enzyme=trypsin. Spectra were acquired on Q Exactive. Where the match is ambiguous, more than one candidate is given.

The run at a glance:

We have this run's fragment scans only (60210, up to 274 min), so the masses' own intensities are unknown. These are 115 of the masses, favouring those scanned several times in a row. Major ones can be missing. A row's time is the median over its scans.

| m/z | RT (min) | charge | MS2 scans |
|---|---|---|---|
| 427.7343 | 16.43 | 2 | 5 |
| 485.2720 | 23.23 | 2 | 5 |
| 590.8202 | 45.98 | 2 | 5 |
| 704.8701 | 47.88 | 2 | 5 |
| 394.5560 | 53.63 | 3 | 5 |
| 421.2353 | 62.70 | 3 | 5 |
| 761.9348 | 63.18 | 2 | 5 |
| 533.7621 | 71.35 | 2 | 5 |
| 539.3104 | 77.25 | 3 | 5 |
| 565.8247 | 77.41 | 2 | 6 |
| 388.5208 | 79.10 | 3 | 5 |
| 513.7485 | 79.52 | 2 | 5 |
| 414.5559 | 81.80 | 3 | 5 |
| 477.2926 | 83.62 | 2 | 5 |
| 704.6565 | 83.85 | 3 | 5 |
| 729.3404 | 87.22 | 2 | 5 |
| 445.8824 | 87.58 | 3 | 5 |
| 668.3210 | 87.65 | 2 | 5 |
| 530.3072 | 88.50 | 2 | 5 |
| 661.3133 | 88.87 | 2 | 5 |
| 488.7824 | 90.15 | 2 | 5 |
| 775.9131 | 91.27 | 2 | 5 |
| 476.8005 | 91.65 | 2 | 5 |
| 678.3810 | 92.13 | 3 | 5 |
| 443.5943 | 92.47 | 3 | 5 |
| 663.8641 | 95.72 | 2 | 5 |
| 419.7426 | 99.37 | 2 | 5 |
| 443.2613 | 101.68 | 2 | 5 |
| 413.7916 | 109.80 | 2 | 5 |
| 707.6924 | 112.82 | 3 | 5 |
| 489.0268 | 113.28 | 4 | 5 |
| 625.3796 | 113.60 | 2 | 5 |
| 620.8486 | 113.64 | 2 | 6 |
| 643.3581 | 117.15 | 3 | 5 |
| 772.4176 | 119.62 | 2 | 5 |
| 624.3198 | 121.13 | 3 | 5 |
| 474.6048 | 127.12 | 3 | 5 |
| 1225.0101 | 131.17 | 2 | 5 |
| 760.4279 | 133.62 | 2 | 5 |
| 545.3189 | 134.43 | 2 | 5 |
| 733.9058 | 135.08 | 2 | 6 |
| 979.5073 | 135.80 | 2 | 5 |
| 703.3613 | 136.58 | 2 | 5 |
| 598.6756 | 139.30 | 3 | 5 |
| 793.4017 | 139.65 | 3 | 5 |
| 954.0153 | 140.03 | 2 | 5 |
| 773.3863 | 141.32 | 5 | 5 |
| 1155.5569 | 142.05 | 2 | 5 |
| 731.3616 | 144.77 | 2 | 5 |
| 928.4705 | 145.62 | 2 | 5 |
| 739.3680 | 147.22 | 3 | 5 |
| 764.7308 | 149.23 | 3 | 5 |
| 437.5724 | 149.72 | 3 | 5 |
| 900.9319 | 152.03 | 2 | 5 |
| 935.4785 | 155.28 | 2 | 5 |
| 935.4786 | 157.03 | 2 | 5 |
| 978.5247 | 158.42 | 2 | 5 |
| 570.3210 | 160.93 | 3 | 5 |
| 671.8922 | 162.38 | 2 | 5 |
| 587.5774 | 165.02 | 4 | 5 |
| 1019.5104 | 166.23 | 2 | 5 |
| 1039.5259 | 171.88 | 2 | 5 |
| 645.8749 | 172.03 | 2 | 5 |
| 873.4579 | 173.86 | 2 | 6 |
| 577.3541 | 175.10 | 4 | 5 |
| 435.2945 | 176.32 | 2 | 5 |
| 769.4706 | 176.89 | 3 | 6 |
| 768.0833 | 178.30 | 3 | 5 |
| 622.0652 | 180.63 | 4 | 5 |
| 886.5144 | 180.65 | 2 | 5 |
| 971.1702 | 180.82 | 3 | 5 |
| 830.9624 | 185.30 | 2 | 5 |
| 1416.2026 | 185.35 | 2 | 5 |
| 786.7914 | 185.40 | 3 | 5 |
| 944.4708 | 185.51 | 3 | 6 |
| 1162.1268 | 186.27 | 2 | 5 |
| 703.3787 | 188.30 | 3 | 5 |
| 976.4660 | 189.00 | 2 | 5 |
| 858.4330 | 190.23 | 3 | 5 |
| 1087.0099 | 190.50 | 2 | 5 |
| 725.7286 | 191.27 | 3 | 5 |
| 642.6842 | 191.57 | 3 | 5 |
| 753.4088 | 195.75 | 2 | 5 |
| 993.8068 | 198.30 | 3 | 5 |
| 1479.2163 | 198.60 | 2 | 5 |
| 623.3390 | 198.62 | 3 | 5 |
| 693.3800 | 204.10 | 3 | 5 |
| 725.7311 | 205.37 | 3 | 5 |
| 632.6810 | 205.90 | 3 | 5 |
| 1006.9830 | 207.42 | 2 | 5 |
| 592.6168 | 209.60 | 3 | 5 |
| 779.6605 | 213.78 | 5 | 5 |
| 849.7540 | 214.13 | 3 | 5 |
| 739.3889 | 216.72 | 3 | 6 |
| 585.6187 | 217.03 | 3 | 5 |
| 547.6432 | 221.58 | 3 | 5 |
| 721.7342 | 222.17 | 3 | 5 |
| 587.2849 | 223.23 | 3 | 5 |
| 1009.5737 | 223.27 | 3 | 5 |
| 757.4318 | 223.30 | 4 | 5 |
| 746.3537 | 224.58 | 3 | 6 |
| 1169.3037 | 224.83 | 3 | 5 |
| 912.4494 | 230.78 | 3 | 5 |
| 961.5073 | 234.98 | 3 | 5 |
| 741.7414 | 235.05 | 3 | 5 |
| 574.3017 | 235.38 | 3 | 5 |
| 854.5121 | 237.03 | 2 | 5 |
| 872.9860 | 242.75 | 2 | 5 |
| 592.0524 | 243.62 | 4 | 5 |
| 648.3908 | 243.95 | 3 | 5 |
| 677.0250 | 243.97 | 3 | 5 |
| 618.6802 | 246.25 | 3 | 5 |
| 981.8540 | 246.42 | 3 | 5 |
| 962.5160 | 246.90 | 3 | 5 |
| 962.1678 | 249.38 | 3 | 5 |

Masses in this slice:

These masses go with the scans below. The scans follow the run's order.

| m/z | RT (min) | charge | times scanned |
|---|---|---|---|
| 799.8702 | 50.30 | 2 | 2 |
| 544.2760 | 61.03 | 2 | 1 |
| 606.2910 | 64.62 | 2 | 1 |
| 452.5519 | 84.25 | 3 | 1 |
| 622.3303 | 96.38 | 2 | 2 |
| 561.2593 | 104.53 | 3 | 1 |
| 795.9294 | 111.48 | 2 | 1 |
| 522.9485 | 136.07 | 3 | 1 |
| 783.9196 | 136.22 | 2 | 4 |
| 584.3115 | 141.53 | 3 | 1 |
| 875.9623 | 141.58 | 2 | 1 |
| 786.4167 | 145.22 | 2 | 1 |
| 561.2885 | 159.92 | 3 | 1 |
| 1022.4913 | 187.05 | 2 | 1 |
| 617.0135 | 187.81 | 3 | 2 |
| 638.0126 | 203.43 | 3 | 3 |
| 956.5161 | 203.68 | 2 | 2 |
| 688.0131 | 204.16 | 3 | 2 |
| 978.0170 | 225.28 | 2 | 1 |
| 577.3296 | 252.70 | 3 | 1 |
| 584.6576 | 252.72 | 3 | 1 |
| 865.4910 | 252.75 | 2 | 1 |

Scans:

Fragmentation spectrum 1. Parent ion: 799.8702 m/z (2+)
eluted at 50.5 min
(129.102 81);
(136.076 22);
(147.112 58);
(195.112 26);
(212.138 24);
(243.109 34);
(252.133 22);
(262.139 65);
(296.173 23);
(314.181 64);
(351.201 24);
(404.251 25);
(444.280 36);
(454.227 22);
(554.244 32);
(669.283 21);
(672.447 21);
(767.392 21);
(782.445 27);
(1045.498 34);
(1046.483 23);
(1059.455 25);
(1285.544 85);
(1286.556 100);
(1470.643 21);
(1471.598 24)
Matches: {"KGQPEGAVYDYEDK": 0.99}
Labelled peaks: 129.10 y1-H2O | 136.08 immonium Y | 147.11 y1 | 262.14 y2 | 296.17 b3-H2O | 314.18 b3 | 454.23 int(PEGAV) | 554.24 y4 | 669.28 y5 | 767.39 b8 | 1045.50 b10 | 1059.46 y9 | 1285.54 y11 | 1286.56 y11 iso1 | 1470.64 y13

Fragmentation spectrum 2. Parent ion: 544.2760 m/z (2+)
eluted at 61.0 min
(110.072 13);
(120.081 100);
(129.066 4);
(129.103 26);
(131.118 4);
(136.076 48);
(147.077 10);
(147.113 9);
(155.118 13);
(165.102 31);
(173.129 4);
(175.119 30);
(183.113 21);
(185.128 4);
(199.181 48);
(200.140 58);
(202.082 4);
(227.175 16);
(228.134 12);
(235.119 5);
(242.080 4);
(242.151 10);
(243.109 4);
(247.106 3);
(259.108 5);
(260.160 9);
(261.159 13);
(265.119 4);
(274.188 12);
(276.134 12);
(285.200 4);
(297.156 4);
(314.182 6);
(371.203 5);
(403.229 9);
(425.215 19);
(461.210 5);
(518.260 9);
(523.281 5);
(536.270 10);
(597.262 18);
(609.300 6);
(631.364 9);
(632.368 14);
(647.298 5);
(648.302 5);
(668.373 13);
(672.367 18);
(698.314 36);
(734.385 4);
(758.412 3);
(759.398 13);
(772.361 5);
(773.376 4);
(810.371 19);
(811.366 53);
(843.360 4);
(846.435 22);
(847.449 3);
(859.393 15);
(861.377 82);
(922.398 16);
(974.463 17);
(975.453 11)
Matches: {"ILYTGDYSR": 0.99}
Labelled peaks: 136.08 immonium Y | 175.12 y1 | 199.18 a2 | 227.18 b2 | 425.22 y3 | 597.26 y5 | 698.31 y6 | 843.36 y7-H2O | 861.38 y7 | 974.46 y8

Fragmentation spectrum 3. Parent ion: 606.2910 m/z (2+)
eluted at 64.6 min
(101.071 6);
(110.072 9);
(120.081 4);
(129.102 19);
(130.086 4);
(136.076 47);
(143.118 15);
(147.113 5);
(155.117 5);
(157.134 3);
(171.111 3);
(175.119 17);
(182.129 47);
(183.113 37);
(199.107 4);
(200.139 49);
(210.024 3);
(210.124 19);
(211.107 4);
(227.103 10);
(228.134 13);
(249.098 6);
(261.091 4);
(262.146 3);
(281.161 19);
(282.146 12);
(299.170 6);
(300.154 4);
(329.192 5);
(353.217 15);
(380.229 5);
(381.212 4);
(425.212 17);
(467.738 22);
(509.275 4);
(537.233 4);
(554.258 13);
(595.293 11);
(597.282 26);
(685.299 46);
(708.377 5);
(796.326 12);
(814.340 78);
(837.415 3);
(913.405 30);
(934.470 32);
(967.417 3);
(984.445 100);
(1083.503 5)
Matches: {"QVM[Oxidation]ELAFDSR": 0.99}
Labelled peaks: 101.07 a1 | 120.08 immonium F | 175.12 y1 | 200.14 a2 | 210.12 b2-H2O | 211.11 b2-NH3 | 228.13 b2 | 262.15 y2 | 595.29 y5 | 597.28 parent-H2O 2+ | 708.38 y6 | 837.42 y7 | 967.42 y8-NH3 | 984.45 y8 | 1083.50 y9

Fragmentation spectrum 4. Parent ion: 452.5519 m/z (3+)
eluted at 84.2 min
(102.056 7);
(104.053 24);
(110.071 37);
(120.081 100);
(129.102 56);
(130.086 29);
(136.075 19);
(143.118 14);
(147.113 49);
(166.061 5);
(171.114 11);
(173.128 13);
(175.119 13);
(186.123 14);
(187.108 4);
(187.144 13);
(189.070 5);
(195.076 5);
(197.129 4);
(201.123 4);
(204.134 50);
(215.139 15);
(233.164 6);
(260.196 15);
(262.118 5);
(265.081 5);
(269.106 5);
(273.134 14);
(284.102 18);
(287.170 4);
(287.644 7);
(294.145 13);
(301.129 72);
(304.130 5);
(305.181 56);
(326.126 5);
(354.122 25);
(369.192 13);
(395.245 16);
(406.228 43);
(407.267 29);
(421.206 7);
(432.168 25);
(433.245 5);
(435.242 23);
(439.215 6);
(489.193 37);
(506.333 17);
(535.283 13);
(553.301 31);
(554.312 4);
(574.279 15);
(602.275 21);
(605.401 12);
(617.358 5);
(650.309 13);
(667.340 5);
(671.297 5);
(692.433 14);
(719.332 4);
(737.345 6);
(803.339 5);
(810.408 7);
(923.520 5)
Matches: {"YHMGLSNFTTGK": 0.99}
Labelled peaks: 104.05 immonium M | 110.07 immonium H | 120.08 immonium F | 129.10 y1-H2O | 130.09 y1-NH3 | 136.08 immonium Y | 143.12 int(GL-CO) | 147.11 y1 | 171.11 int(GL) | 173.13 int(LS-CO) | 186.12 y2-H2O | 187.11 y2-NH3 | 189.07 int(MG) | 201.12 int(LS) | 204.13 y2 | 262.12 int(NF) | 269.11 int(HM) | 273.13 a2 | 287.17 y3-H2O | 301.13 b2 | 305.18 y3 | 326.13 int(HMG) | 406.23 y4 | 432.17 b3 | 439.22 int(HMGL) | 489.19 b4 | 535.28 y5-H2O | 553.30 y5 | 574.28 a5 | 602.28 b5 | 650.31 y6-NH3 | 667.34 y6 | 671.30 b6-H2O | 737.35 y7-NH3 | 803.34 b7

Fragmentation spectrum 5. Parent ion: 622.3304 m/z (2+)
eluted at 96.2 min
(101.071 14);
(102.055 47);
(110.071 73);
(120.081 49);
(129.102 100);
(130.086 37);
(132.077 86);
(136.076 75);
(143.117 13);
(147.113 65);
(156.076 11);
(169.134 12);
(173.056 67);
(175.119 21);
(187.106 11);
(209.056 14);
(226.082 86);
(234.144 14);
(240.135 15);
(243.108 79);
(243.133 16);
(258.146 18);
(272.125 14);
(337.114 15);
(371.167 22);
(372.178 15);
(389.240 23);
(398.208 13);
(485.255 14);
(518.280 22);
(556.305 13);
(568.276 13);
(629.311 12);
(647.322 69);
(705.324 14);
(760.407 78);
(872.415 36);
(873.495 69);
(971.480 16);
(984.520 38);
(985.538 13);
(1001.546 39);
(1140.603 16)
Matches: {"NQQLIEELEK": 0.99}
Labelled peaks: 101.07 immonium Q | 102.06 immonium E | 129.10 y1-H2O | 130.09 y1-NH3 | 147.11 y1 | 226.08 b2-NH3 | 243.11 b2 | 243.13 int(IE) | 258.15 y2-H2O | 371.17 b3 | 372.18 int(IEE) | 389.24 y3 | 485.26 int(LIEE) | 518.28 y4 | 556.31 y9-H2O 2+ | 629.31 y5-H2O | 647.32 y5 | 760.41 y6 | 873.50 y7 | 984.52 y8-NH3 | 1001.55 y8

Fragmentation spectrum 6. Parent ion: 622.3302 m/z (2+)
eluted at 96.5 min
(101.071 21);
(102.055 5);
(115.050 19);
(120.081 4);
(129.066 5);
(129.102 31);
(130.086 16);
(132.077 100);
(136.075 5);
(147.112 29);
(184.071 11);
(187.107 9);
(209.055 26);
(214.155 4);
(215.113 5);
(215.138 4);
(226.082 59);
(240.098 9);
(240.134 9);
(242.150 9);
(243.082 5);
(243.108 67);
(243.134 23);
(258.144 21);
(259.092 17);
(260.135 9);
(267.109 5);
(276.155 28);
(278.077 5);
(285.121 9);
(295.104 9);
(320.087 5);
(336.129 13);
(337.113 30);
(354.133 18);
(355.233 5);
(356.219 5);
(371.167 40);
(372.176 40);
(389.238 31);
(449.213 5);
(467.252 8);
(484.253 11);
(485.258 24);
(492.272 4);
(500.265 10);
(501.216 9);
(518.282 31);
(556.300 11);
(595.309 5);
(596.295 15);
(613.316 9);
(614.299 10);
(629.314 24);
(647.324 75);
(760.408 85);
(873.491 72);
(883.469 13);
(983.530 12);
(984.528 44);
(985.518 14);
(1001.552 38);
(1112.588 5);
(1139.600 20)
Same precursor as scan 5 and at about the same time. Recurring here: scan 5's b3, y1, y3, y4, y5, y6, y7 and y8.
Matches: {"NQQLIEELEK": 0.99}
Labelled peaks: 101.07 immonium Q | 102.06 immonium E | 129.10 y1-H2O | 130.09 y1-NH3 | 147.11 y1 | 214.16 int(QL-CO) | 215.11 a2 | 215.14 int(IE-CO) | 226.08 b2-NH3 | 242.15 int(QL) | 243.11 b2 | 243.13 int(IE) | 258.14 y2-H2O | 259.09 int(EE) | 276.16 y2 | 355.23 int(QLI) | 356.22 int(LIE) | 371.17 b3 | 372.18 int(IEE) | 389.24 y3 | 484.25 b4 | 485.26 int(LIEE) | 492.27 y8-H2O 2+ | 501.22 int(EELE) | 518.28 y4 | 556.30 y9-H2O 2+ | 629.31 y5-H2O | 647.32 y5 | 760.41 y6 | 873.49 y7 | 983.53 y8-H2O | 984.53 y8-NH3 | 1001.55 y8 | 1112.59 y9-NH3

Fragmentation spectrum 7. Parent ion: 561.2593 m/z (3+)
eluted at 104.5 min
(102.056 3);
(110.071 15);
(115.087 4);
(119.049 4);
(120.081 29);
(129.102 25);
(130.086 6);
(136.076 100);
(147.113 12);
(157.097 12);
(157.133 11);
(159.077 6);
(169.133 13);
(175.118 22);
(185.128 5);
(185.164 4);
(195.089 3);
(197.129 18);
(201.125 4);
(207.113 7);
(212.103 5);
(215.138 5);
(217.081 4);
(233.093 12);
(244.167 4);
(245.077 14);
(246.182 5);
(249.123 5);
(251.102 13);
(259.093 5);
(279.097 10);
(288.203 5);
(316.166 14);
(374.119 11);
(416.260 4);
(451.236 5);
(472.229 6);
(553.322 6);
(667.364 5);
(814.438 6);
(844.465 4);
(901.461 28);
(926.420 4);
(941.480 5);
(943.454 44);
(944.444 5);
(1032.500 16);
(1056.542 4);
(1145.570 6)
Matches: {"YDEELMSFNHQIR": 0.99}
Labelled peaks: 102.06 immonium E | 110.07 immonium H | 120.08 immonium F | 136.08 immonium Y | 175.12 y1 | 217.08 int(DE-CO) | 245.08 int(DE) | 251.10 a2 | 259.09 int(EE) | 279.10 b2 | 288.20 y2 | 374.12 int(DEE) | 416.26 y3 | 451.24 y7 2+ | 553.32 y4 | 667.36 y5 | 814.44 y6 | 901.46 y7 | 1032.50 y8 | 1145.57 y9

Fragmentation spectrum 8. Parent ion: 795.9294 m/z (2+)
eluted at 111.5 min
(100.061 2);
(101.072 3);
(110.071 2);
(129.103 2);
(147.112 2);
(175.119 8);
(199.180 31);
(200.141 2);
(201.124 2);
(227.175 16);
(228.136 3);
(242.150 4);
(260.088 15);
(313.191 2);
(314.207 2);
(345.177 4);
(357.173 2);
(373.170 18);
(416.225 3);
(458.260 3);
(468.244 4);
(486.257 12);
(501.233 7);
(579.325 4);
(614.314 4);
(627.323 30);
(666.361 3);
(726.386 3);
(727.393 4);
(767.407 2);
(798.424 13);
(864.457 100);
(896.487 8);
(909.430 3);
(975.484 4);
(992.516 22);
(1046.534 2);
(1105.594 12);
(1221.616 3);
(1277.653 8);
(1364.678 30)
Matches: {"LISGDLQPTSGTVFR": 0.99}
Labelled peaks: 101.07 immonium Q | 175.12 y1 | 199.18 a2 | 201.12 int(IS) | 227.18 b2 | 242.15 int(LQ) | 260.09 int(SGD) | 314.21 b3 | 345.18 int(SGTV) | 373.17 int(ISGD) | 458.26 a5 | 468.24 b5-H2O | 486.26 b5 | 579.33 y5 | 666.36 y6 | 727.39 b7 | 767.41 y7 | 864.46 y8 | 975.48 y9-NH3 | 992.52 y9 | 1105.59 y10 | 1277.65 y12 | 1364.68 y13

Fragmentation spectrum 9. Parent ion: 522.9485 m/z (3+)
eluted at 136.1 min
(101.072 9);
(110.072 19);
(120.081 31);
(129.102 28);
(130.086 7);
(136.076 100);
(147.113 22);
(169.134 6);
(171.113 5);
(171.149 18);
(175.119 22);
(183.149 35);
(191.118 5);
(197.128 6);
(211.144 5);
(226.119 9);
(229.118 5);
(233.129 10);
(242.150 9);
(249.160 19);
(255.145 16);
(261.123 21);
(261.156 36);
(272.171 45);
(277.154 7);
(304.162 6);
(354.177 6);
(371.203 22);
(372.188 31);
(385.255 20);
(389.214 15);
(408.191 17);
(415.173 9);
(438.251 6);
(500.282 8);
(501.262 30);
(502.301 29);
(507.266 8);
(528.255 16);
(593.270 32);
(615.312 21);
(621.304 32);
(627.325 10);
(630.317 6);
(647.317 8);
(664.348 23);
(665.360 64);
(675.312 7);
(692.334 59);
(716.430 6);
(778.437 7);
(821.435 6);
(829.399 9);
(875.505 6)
Matches: {"VPYFNAPIYLQNK": 0.99}
Labelled peaks: 101.07 immonium Q | 120.08 immonium F | 129.10 y1-H2O | 130.09 y1-NH3 | 136.08 immonium Y | 147.11 y1 | 169.13 a2 | 183.15 int(PI-CO) | 197.13 b2 | 211.14 int(PI) | 233.13 int(PY-CO) | 242.15 int(LQ) | 249.16 int(IY-CO) | 261.12 int(PY) | 261.16 y2 | 277.15 int(IY) | 371.20 y3-H2O | 372.19 y3-NH3 | 389.21 y3 | 408.19 int(PYF) | 438.25 y7 2+ | 502.30 y4 | 507.27 b4 | 593.27 int(PYFNA) | 621.30 b5 | 664.35 a6 | 665.36 y5 | 675.31 b6-NH3 | 692.33 b6 | 778.44 y6 | 875.51 y7

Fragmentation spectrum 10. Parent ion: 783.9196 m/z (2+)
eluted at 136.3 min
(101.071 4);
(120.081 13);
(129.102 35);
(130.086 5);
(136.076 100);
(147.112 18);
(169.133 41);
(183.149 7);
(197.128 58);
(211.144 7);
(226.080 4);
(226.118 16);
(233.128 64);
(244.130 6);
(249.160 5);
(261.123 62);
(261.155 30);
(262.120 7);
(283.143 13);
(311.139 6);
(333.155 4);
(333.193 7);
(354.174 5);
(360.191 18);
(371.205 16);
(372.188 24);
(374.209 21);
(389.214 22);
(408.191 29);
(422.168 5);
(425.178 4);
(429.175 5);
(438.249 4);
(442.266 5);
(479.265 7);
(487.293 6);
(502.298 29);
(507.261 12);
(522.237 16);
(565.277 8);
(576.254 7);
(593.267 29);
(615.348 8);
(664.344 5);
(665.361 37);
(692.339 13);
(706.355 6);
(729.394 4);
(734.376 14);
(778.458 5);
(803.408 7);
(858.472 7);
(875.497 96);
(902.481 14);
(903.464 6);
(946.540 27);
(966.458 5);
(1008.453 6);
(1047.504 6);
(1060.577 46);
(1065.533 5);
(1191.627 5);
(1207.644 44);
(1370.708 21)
Same neutral mass as scan 9, in a different charge state and at about the same time. Shared peaks include that scan's b6, y1, y2, y3, y4, y5, y7 and y7 2+.
Matches: {"VPYFNAPIYLQNK": 0.99}
Labelled peaks: 101.07 immonium Q | 120.08 immonium F | 129.10 y1-H2O | 130.09 y1-NH3 | 136.08 immonium Y | 147.11 y1 | 169.13 a2 | 183.15 int(PI-CO) | 197.13 b2 | 211.14 int(PI) | 233.13 int(PY-CO) | 244.13 y2-NH3 | 261.12 int(PY) | 261.16 y2 | 262.12 int(FN) | 283.14 int(YF-CO) | 311.14 int(YF) | 333.16 int(FNA) | 360.19 b3 | 371.21 y3-H2O | 372.19 y3-NH3 | 374.21 int(PIY) | 389.21 y3 | 408.19 int(PYF) | 438.25 y7 2+ | 479.27 a4 | 487.29 int(PIYL) | 502.30 y4 | 507.26 b4 | 522.24 int(PYFN) | 593.27 int(PYFNA) | 615.35 int(PIYLQ) | 664.34 a6 | 665.36 y5 | 692.34 b6 | 729.39 int(PIYLQN) | 858.47 y7-NH3 | 875.50 y7 | 902.48 b8 | 946.54 y8 | 1060.58 y9 | 1065.53 b9 | 1207.64 y10 | 1370.71 y11

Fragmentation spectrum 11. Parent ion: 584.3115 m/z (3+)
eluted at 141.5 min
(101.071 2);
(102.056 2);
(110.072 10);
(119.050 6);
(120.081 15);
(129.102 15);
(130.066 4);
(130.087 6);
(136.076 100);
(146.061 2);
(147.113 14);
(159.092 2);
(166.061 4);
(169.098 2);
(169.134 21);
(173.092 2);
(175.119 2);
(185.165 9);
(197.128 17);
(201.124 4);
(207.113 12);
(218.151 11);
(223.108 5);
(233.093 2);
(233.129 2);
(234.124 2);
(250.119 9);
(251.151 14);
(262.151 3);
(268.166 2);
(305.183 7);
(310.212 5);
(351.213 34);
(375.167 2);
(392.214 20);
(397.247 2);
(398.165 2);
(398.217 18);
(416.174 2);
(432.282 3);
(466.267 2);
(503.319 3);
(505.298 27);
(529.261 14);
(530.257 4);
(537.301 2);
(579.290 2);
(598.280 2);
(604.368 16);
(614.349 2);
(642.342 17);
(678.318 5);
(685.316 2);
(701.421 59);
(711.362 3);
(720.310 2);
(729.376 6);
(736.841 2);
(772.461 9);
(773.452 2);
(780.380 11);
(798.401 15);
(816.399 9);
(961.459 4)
Matches: {"IHFMLSSYAPVISSAK": 0.99}
Labelled peaks: 110.07 immonium H | 120.08 immonium F | 129.10 y1-H2O | 130.09 y1-NH3 | 136.08 immonium Y | 147.11 y1 | 169.10 int(AP) | 169.13 int(PV-CO) | 197.13 int(PV) | 201.12 y2-NH3 | 218.15 y2 | 251.15 b2 | 268.17 int(APV) | 305.18 y3 | 310.21 int(PVI) | 351.21 y7 2+ | 392.21 y4 | 397.25 int(PVIS) | 398.22 b3 | 416.17 int(HFM) | 505.30 y5 | 529.26 b4 | 604.37 y6 | 614.35 a5 | 642.34 b5 | 701.42 y7 | 711.36 b6-H2O | 729.38 b6 | 772.46 y8 | 798.40 b7-H2O | 961.46 b8-H2O

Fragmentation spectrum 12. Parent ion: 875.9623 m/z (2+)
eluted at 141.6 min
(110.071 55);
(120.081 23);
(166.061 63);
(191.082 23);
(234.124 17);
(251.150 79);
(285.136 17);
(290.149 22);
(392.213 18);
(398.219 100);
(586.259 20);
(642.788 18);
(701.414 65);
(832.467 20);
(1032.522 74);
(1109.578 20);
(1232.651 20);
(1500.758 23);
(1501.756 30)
The same neutral mass as scan 11, at another charge and at about the same time. Shared peaks include that scan's b2, b3, y4 and y7.
Matches: {"IHFMLSSYAPVISSAK": 0.90}
Labelled peaks: 110.07 immonium H | 120.08 immonium F | 251.15 b2 | 392.21 y4 | 398.22 b3 | 701.41 y7 | 1109.58 y11 | 1500.76 y14 | 1501.76 y14 iso1

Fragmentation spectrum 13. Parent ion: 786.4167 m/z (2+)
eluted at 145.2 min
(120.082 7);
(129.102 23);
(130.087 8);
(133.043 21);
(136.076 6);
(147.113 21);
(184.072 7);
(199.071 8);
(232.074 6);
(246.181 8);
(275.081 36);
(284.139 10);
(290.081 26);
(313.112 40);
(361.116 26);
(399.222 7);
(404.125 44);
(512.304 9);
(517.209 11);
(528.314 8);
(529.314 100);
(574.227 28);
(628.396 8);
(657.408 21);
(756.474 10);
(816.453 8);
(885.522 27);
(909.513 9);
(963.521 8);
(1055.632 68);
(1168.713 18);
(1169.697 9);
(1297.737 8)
Matches: {"[Carbamyl]-AC[Carbamidomethyl]ELGLEVKPWVK": 0.90}
Labelled peaks: 129.10 y1-H2O | 130.09 y1-NH3 | 133.04 immonium C(cam) | 147.11 y1 | 246.18 y2 | 275.08 b2 | 284.14 int(PW) | 290.08 int(C[Carbamidomethyl]E) | 399.22 int(GLEV) | 404.13 b3 | 517.21 b4 | 528.31 y9 2+ | 529.31 y4 | 574.23 b5 | 657.41 y5 | 756.47 y6 | 885.52 y7 | 1055.63 y9 | 1168.71 y10 | 1297.74 y11

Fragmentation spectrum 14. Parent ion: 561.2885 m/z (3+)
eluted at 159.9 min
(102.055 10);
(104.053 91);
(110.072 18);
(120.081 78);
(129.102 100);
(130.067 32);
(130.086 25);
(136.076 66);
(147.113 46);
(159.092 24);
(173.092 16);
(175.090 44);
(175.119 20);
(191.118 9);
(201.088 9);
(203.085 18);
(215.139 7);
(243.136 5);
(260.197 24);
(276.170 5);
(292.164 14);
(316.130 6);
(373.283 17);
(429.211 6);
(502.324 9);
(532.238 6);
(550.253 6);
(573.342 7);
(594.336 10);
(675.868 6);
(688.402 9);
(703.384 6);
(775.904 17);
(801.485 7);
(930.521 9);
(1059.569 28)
Matches: {"MAEYKEELWELLK": 0.99}
Labelled peaks: 102.06 immonium E | 104.05 immonium M | 129.10 y1-H2O | 130.09 y1-NH3 | 136.08 immonium Y | 147.11 y1 | 159.09 immonium W | 173.09 int(AE-CO) | 175.09 a2 | 201.09 int(AE) | 203.09 b2 | 215.14 int(EL-CO) | 243.14 int(EL) | 260.20 y2 | 292.16 int(YK) | 316.13 int(WE) | 373.28 y3 | 429.21 int(ELW) | 502.32 y4 | 550.25 int(EYKE) | 594.34 y9 2+ | 675.87 y10 2+ | 688.40 y5 | 775.90 y12 2+ | 801.49 y6 | 930.52 y7 | 1059.57 y8

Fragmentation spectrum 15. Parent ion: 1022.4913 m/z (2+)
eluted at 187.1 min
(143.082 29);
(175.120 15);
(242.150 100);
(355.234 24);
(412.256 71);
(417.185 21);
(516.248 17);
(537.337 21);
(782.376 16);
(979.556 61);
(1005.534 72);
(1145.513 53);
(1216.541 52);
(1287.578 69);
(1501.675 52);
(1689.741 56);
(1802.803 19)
Matches: {"[Carbamyl]-VVIGMDVAASEFYNDKDK": 0.85, "another sequence or form": 0.15}
Labelled peaks: 143.08 b1 | 242.15 b2 | 355.23 b3 | 412.26 b4 | 782.38 y6 | 1145.51 y9 | 1216.54 y10 | 1287.58 y11 | 1501.68 y13 | 1689.74 y15 | 1802.80 y16

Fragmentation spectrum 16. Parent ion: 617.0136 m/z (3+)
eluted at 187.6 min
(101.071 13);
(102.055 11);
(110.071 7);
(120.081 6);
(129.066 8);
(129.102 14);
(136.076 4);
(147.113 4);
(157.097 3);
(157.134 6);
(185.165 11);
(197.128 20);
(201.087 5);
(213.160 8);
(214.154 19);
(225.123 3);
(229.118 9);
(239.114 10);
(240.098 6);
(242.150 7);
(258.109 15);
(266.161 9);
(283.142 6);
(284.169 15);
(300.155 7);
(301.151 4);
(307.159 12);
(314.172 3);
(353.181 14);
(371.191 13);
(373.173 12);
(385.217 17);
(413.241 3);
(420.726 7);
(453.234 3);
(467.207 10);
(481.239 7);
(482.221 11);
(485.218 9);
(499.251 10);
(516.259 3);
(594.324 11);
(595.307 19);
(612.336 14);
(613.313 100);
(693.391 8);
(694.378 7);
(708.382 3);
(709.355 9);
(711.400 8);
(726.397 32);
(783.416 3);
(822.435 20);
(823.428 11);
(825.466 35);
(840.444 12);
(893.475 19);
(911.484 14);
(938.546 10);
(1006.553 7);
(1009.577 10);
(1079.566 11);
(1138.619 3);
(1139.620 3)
Matches: {"QIQELVEAIVLPMTHK": 0.99}
Labelled peaks: 101.07 a1 | 102.06 immonium E | 110.07 immonium H | 129.10 y1-H2O | 147.11 y1 | 185.17 int(LV-CO) | 201.09 int(EA) | 213.16 int(LV) | 214.15 a2 | 225.12 b2-NH3 | 229.12 int(VE) | 239.11 int(TH) | 240.10 int(QE-H2O) | 242.15 b2 | 258.11 int(QE) | 266.16 y2-H2O | 284.17 y2 | 300.16 int(VEA) | 307.16 y5 2+ | 314.17 int(EAI) | 353.18 b3-NH3 | 371.19 int(IQE) | 385.22 y3 | 413.24 y7 2+ | 467.21 int(PMTH) | 481.24 b4-H2O | 482.22 b4-NH3 | 499.25 b4 | 516.26 y4 | 594.32 b5-H2O | 595.31 b5-NH3 | 612.34 b5 | 613.31 y5 | 693.39 b6-H2O | 694.38 b6-NH3 | 708.38 y6-H2O | 711.40 b6 | 726.40 y6 | 822.44 b7-H2O | 823.43 b7-NH3 | 825.47 y7 | 840.44 b7 | 893.48 b8-H2O | 911.48 b8 | 938.55 y8 | 1006.55 b9-H2O | 1009.58 y9 | 1138.62 y10 | 1139.62 y10 iso1

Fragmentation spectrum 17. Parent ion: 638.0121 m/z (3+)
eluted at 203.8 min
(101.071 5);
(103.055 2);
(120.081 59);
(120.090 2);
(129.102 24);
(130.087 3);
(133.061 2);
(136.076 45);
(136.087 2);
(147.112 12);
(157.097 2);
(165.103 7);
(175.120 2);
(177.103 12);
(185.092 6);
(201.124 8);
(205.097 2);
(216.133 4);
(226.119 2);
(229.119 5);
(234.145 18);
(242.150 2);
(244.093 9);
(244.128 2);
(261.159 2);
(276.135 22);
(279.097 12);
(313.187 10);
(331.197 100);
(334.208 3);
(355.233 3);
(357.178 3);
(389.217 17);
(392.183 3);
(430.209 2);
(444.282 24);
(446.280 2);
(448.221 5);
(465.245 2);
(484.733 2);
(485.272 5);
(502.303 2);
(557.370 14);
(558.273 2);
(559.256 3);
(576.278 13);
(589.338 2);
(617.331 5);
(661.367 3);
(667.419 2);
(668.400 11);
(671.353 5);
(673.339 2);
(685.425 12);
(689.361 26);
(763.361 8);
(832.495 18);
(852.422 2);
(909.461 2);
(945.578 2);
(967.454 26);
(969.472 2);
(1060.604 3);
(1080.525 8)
Matches: {"GFKDQIYDIFQLLPSK": 0.99}
Labelled peaks: 101.07 immonium Q | 120.08 immonium F | 129.10 y1-H2O | 130.09 y1-NH3 | 136.08 immonium Y | 147.11 y1 | 157.10 y3-H2O 2+ | 177.10 a2 | 185.09 int(PS) | 201.12 int(DI-CO) | 205.10 b2 | 216.13 y2-H2O | 229.12 int(DI) | 234.15 y2 | 242.15 int(QI) | 244.09 int(DQ) | 244.13 int(KD) | 261.16 int(IF) | 276.14 int(FQ) | 279.10 int(YD) | 313.19 y3-H2O | 331.20 y3 | 334.21 y6-H2O 2+ | 355.23 int(QLL) | 357.18 int(DQI) | 389.22 int(IFQ) | 392.18 int(IYD) | 430.21 b4-H2O | 444.28 y4 | 448.22 b4 | 485.27 int(KDQI) | 502.30 int(IFQL) | 557.37 y5 | 558.27 b5-H2O | 559.26 b5-NH3 | 576.28 b5 | 661.37 a6 | 667.42 y6-H2O | 668.40 y6-NH3 | 671.35 b6-H2O | 685.43 y6 | 689.36 b6 | 832.50 y7 | 852.42 b7 | 945.58 y8 | 967.45 b8 | 1060.60 y9 | 1080.53 b9

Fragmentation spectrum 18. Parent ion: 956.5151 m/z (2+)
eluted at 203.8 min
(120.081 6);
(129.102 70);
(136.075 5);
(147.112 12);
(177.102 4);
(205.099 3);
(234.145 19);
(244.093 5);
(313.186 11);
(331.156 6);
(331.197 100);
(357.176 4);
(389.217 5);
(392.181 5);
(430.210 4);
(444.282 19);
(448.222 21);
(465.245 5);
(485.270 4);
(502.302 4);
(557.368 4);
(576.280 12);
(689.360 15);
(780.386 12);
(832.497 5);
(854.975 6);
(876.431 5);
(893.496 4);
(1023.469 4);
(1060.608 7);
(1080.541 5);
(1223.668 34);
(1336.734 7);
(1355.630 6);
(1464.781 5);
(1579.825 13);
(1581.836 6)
The same neutral mass as scan 17, at another charge and at about the same time. The peaks in common include that scan's b9, y1, y2, y3, y4, y5, y7 and y9.
Matches: {"GFKDQIYDIFQLLPSK": 0.99}
Labelled peaks: 120.08 immonium F | 129.10 y1-H2O | 136.08 immonium Y | 147.11 y1 | 177.10 a2 | 205.10 b2 | 234.15 y2 | 244.09 int(DQ) | 313.19 y3-H2O | 331.20 y3 | 357.18 int(DQI) | 389.22 int(IFQ) | 392.18 int(IYD) | 430.21 b4-H2O | 444.28 y4 | 448.22 b4 | 485.27 int(KDQI) | 502.30 int(IFQL) | 557.37 y5 | 576.28 b5 | 689.36 b6 | 832.50 y7 | 1060.61 y9 | 1080.54 b9 | 1223.67 y10 | 1336.73 y11 | 1464.78 y12 | 1579.83 y13 | 1581.84 b13

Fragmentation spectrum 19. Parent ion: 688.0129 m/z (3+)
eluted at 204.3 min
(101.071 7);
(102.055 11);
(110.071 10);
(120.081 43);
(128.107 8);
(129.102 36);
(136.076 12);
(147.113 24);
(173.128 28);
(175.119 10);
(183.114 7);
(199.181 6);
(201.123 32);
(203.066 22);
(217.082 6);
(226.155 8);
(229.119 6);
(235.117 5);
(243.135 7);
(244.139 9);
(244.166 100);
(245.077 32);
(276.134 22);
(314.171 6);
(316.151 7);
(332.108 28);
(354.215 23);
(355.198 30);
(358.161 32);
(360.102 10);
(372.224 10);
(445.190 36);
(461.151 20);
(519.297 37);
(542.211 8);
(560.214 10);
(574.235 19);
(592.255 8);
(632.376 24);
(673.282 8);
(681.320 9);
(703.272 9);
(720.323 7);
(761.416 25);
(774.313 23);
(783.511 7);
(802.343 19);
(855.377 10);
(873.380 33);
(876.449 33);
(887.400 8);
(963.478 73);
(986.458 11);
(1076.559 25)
Matches: {"VTDEDIEALLSDEIFQPK": 0.99}
Labelled peaks: 101.07 immonium Q | 102.06 immonium E | 120.08 immonium F | 129.10 y1-H2O | 147.11 y1 | 173.13 a2 | 183.11 b2-H2O | 201.12 b2 | 203.07 int(SD) | 217.08 int(TD) | 226.16 y2-H2O | 229.12 int(DI) | 243.14 int(IE) | 244.17 y2 | 245.08 int(DE) | 276.13 int(FQ) | 314.17 int(IEA) | 316.15 b3 | 332.11 int(SDE) | 354.22 y3-H2O | 355.20 y3-NH3 | 358.16 int(EDI) | 360.10 int(DED) | 372.22 y3 | 445.19 b4 | 461.15 int(TDED) | 519.30 y4 | 542.21 b5-H2O | 560.21 b5 | 632.38 y5 | 761.42 y6 | 802.34 b7 | 855.38 b8-H2O | 873.38 b8 | 876.45 y7 | 963.48 y8 | 986.46 b9 | 1076.56 y9

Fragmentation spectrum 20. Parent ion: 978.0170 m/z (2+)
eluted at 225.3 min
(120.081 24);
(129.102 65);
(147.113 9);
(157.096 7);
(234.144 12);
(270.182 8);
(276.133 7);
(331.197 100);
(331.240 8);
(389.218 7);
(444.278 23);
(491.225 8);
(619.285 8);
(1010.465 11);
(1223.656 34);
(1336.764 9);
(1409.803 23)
Compared with scan 18, the neutral mass is about 43.00 Da heavier. The peaks in common include that scan's y1, y2, y3, y4 and y10. Shifted by that mass: that scan's b4 to 491.23, b5 to 619.29.
Matches: {"[Carbamyl]-GFKDQIYDIFQLLPSK": 0.85, "another sequence or form": 0.15}
Labelled peaks: 120.08 immonium F | 129.10 y1-H2O | 147.11 y1 | 234.14 y2 | 276.13 int(FQ) | 331.20 y3 | 389.22 int(IFQ) | 444.28 y4 | 491.23 b4 | 619.29 b5 | 1010.47 b8 | 1223.66 y10 | 1336.76 y11

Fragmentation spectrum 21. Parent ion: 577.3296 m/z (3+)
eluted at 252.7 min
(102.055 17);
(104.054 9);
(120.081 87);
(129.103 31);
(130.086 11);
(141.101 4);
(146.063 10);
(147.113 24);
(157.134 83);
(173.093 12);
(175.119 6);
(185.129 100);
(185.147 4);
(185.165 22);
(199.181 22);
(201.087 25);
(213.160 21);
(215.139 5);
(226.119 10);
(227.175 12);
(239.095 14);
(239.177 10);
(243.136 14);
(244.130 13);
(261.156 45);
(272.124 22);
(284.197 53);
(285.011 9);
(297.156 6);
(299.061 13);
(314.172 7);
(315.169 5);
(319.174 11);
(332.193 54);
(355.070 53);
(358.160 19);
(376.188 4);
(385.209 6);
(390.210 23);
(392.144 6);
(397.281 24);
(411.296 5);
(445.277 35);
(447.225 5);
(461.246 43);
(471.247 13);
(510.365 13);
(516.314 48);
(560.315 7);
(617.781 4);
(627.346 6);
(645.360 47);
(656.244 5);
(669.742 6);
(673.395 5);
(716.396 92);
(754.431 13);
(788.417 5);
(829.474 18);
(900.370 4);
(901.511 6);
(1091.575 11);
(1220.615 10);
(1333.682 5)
Matches: {"ALVLLEDFLAEALANK": 0.99}
Labelled peaks: 102.06 immonium E | 120.08 immonium F | 129.10 y1-H2O | 130.09 y1-NH3 | 147.11 y1 | 157.13 a2 | 173.09 int(AE-CO) | 185.13 b2 | 185.17 int(LV-CO) | 199.18 int(LL-CO) | 201.09 int(AE) | 213.16 int(LV) | 215.14 int(LE-CO) | 227.18 int(LL) | 243.14 int(LE) | 244.13 y2-NH3 | 261.16 y2 | 272.12 int(AEA) | 284.20 b3 | 314.17 int(LAE) | 315.17 y3-NH3 | 332.19 y3 | 358.16 int(LED) | 376.19 int(DFL) | 385.21 int(LAEA) | 392.14 int(EDF) | 397.28 b4 | 445.28 y4 | 447.23 int(DFLA) | 471.25 int(LLED) | 510.37 b5 | 516.31 y5 | 627.35 y6-H2O | 645.36 y6 | 716.40 y7 | 754.43 b7 | 829.47 y8 | 901.51 b8 | 1091.58 y10 | 1220.62 y11

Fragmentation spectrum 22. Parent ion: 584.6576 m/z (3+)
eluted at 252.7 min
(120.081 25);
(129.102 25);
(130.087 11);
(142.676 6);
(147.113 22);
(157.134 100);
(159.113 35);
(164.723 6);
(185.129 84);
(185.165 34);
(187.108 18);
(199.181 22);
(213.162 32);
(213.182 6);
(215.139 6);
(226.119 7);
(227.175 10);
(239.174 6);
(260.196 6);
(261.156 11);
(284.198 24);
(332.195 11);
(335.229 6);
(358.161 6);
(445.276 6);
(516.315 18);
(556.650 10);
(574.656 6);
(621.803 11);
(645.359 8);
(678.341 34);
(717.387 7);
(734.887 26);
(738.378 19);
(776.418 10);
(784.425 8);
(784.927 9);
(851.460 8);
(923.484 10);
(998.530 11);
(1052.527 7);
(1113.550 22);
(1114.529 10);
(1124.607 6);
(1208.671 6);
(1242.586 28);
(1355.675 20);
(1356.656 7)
Relative to scan 21, the neutral mass is about 21.98 Da heavier. Recurring here: scan 21's b2, b3, y1, y2, y3, y4 and y5. Shifted by that mass: that scan's y7 to 738.38, y8 to 851.46, y10 to 1113.55, y11 to 1242.59.
Matches: {"ALVLLEDFLAEALANK with a sodium ion in place of a proton (+21.982 Da) (unlocalised)": 0.90}
Labelled peaks: 120.08 immonium F | 129.10 y1-H2O | 130.09 y1-NH3 | 147.11 y1 | 157.13 a2 | 185.13 b2 | 185.17 int(LV-CO) | 199.18 int(LL-CO) | 213.16 int(LV) | 227.18 int(LL) | 261.16 y2 | 284.20 b3 | 332.20 y3 | 358.16 int(LED) | 445.28 y4 | 516.32 y5 | 621.80 y11 2+ | 678.34 y12 2+ | 734.89 y13 2+ | 738.38 y7 | 784.43 y14 2+ | 784.93 y14 2+ iso1 | 851.46 y8 | 998.53 y9 | 1113.55 y10 | 1242.59 y11 | 1355.68 y12

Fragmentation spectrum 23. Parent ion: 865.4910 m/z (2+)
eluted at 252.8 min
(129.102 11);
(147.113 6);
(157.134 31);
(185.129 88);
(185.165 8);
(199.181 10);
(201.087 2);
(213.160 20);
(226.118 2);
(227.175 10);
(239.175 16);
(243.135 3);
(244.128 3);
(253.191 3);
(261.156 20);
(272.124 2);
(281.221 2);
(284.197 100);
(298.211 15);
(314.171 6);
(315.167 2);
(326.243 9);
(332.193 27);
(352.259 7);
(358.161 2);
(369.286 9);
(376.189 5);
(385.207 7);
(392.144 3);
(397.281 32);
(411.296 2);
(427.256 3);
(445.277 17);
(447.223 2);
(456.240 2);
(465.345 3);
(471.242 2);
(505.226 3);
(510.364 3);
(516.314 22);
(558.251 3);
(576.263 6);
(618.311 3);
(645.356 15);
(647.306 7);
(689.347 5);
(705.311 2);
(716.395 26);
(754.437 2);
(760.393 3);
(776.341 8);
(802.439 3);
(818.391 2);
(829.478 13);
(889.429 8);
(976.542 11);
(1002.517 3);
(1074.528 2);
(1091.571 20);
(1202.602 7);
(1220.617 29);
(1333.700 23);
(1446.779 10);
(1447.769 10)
The same neutral mass as scan 21, at another charge and at about the same time. Recurring here: that scan's y3, y4, y5, y6, y7, y8, y10 and y11.
Matches: {"ALVLLEDFLAEALANK": 0.99}
Labelled peaks: 129.10 y1-H2O | 147.11 y1 | 157.13 a2 | 185.13 b2 | 185.17 int(LV-CO) | 199.18 int(LL-CO) | 201.09 int(AE) | 213.16 int(LV) | 227.18 int(LL) | 243.14 int(LE) | 244.13 y2-NH3 | 261.16 y2 | 272.12 int(AEA) | 284.20 b3 | 314.17 int(LAE) | 315.17 y3-NH3 | 326.24 int(LVL) | 332.19 y3 | 358.16 int(LED) | 369.29 a4 | 376.19 int(DFL) | 385.21 int(LAEA) | 392.14 int(EDF) | 397.28 b4 | 445.28 y4 | 447.22 int(DFLA) | 471.24 int(LLED) | 505.23 int(LEDF) | 510.36 b5 | 516.31 y5 | 645.36 y6 | 716.40 y7 | 754.44 b7 | 829.48 y8 | 976.54 y9 | 1091.57 y10 | 1202.60 y11-H2O | 1220.62 y11 | 1333.70 y12 | 1446.78 y13 | 1447.77 y13 iso1

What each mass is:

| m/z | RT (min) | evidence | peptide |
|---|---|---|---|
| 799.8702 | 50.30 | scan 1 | KGQPEGAVYDYEDK |
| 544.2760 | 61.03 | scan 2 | ILYTGDYSR |
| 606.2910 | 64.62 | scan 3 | QVM[Oxidation]ELAFDSR |
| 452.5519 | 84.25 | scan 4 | YHMGLSNFTTGK |
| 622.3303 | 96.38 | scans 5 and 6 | NQQLIEELEK |
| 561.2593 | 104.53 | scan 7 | YDEELMSFNHQIR |
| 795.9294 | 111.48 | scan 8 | LISGDLQPTSGTVFR |
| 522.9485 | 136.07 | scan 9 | VPYFNAPIYLQNK |
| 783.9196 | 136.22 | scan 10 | VPYFNAPIYLQNK |
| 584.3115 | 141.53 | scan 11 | IHFMLSSYAPVISSAK |
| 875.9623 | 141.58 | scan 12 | IHFMLSSYAPVISSAK |
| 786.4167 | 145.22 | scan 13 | [Carbamyl]-AC[Carbamidomethyl]ELGLEVKPWVK |
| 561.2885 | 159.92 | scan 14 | MAEYKEELWELLK |
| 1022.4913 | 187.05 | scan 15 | [Carbamyl]-VVIGMDVAASEFYNDKDK |
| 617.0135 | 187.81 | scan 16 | QIQELVEAIVLPMTHK |
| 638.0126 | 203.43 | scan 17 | GFKDQIYDIFQLLPSK |
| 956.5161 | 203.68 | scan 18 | GFKDQIYDIFQLLPSK |
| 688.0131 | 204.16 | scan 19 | VTDEDIEALLSDEIFQPK |
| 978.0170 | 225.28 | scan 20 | [Carbamyl]-GFKDQIYDIFQLLPSK |
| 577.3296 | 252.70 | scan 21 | ALVLLEDFLAEALANK |
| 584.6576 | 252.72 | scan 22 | ALVLLEDFLAEALANK with a sodium ion in place of a proton (+21.982 Da); the site is not settled |
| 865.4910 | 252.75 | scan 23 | ALVLLEDFLAEALANK |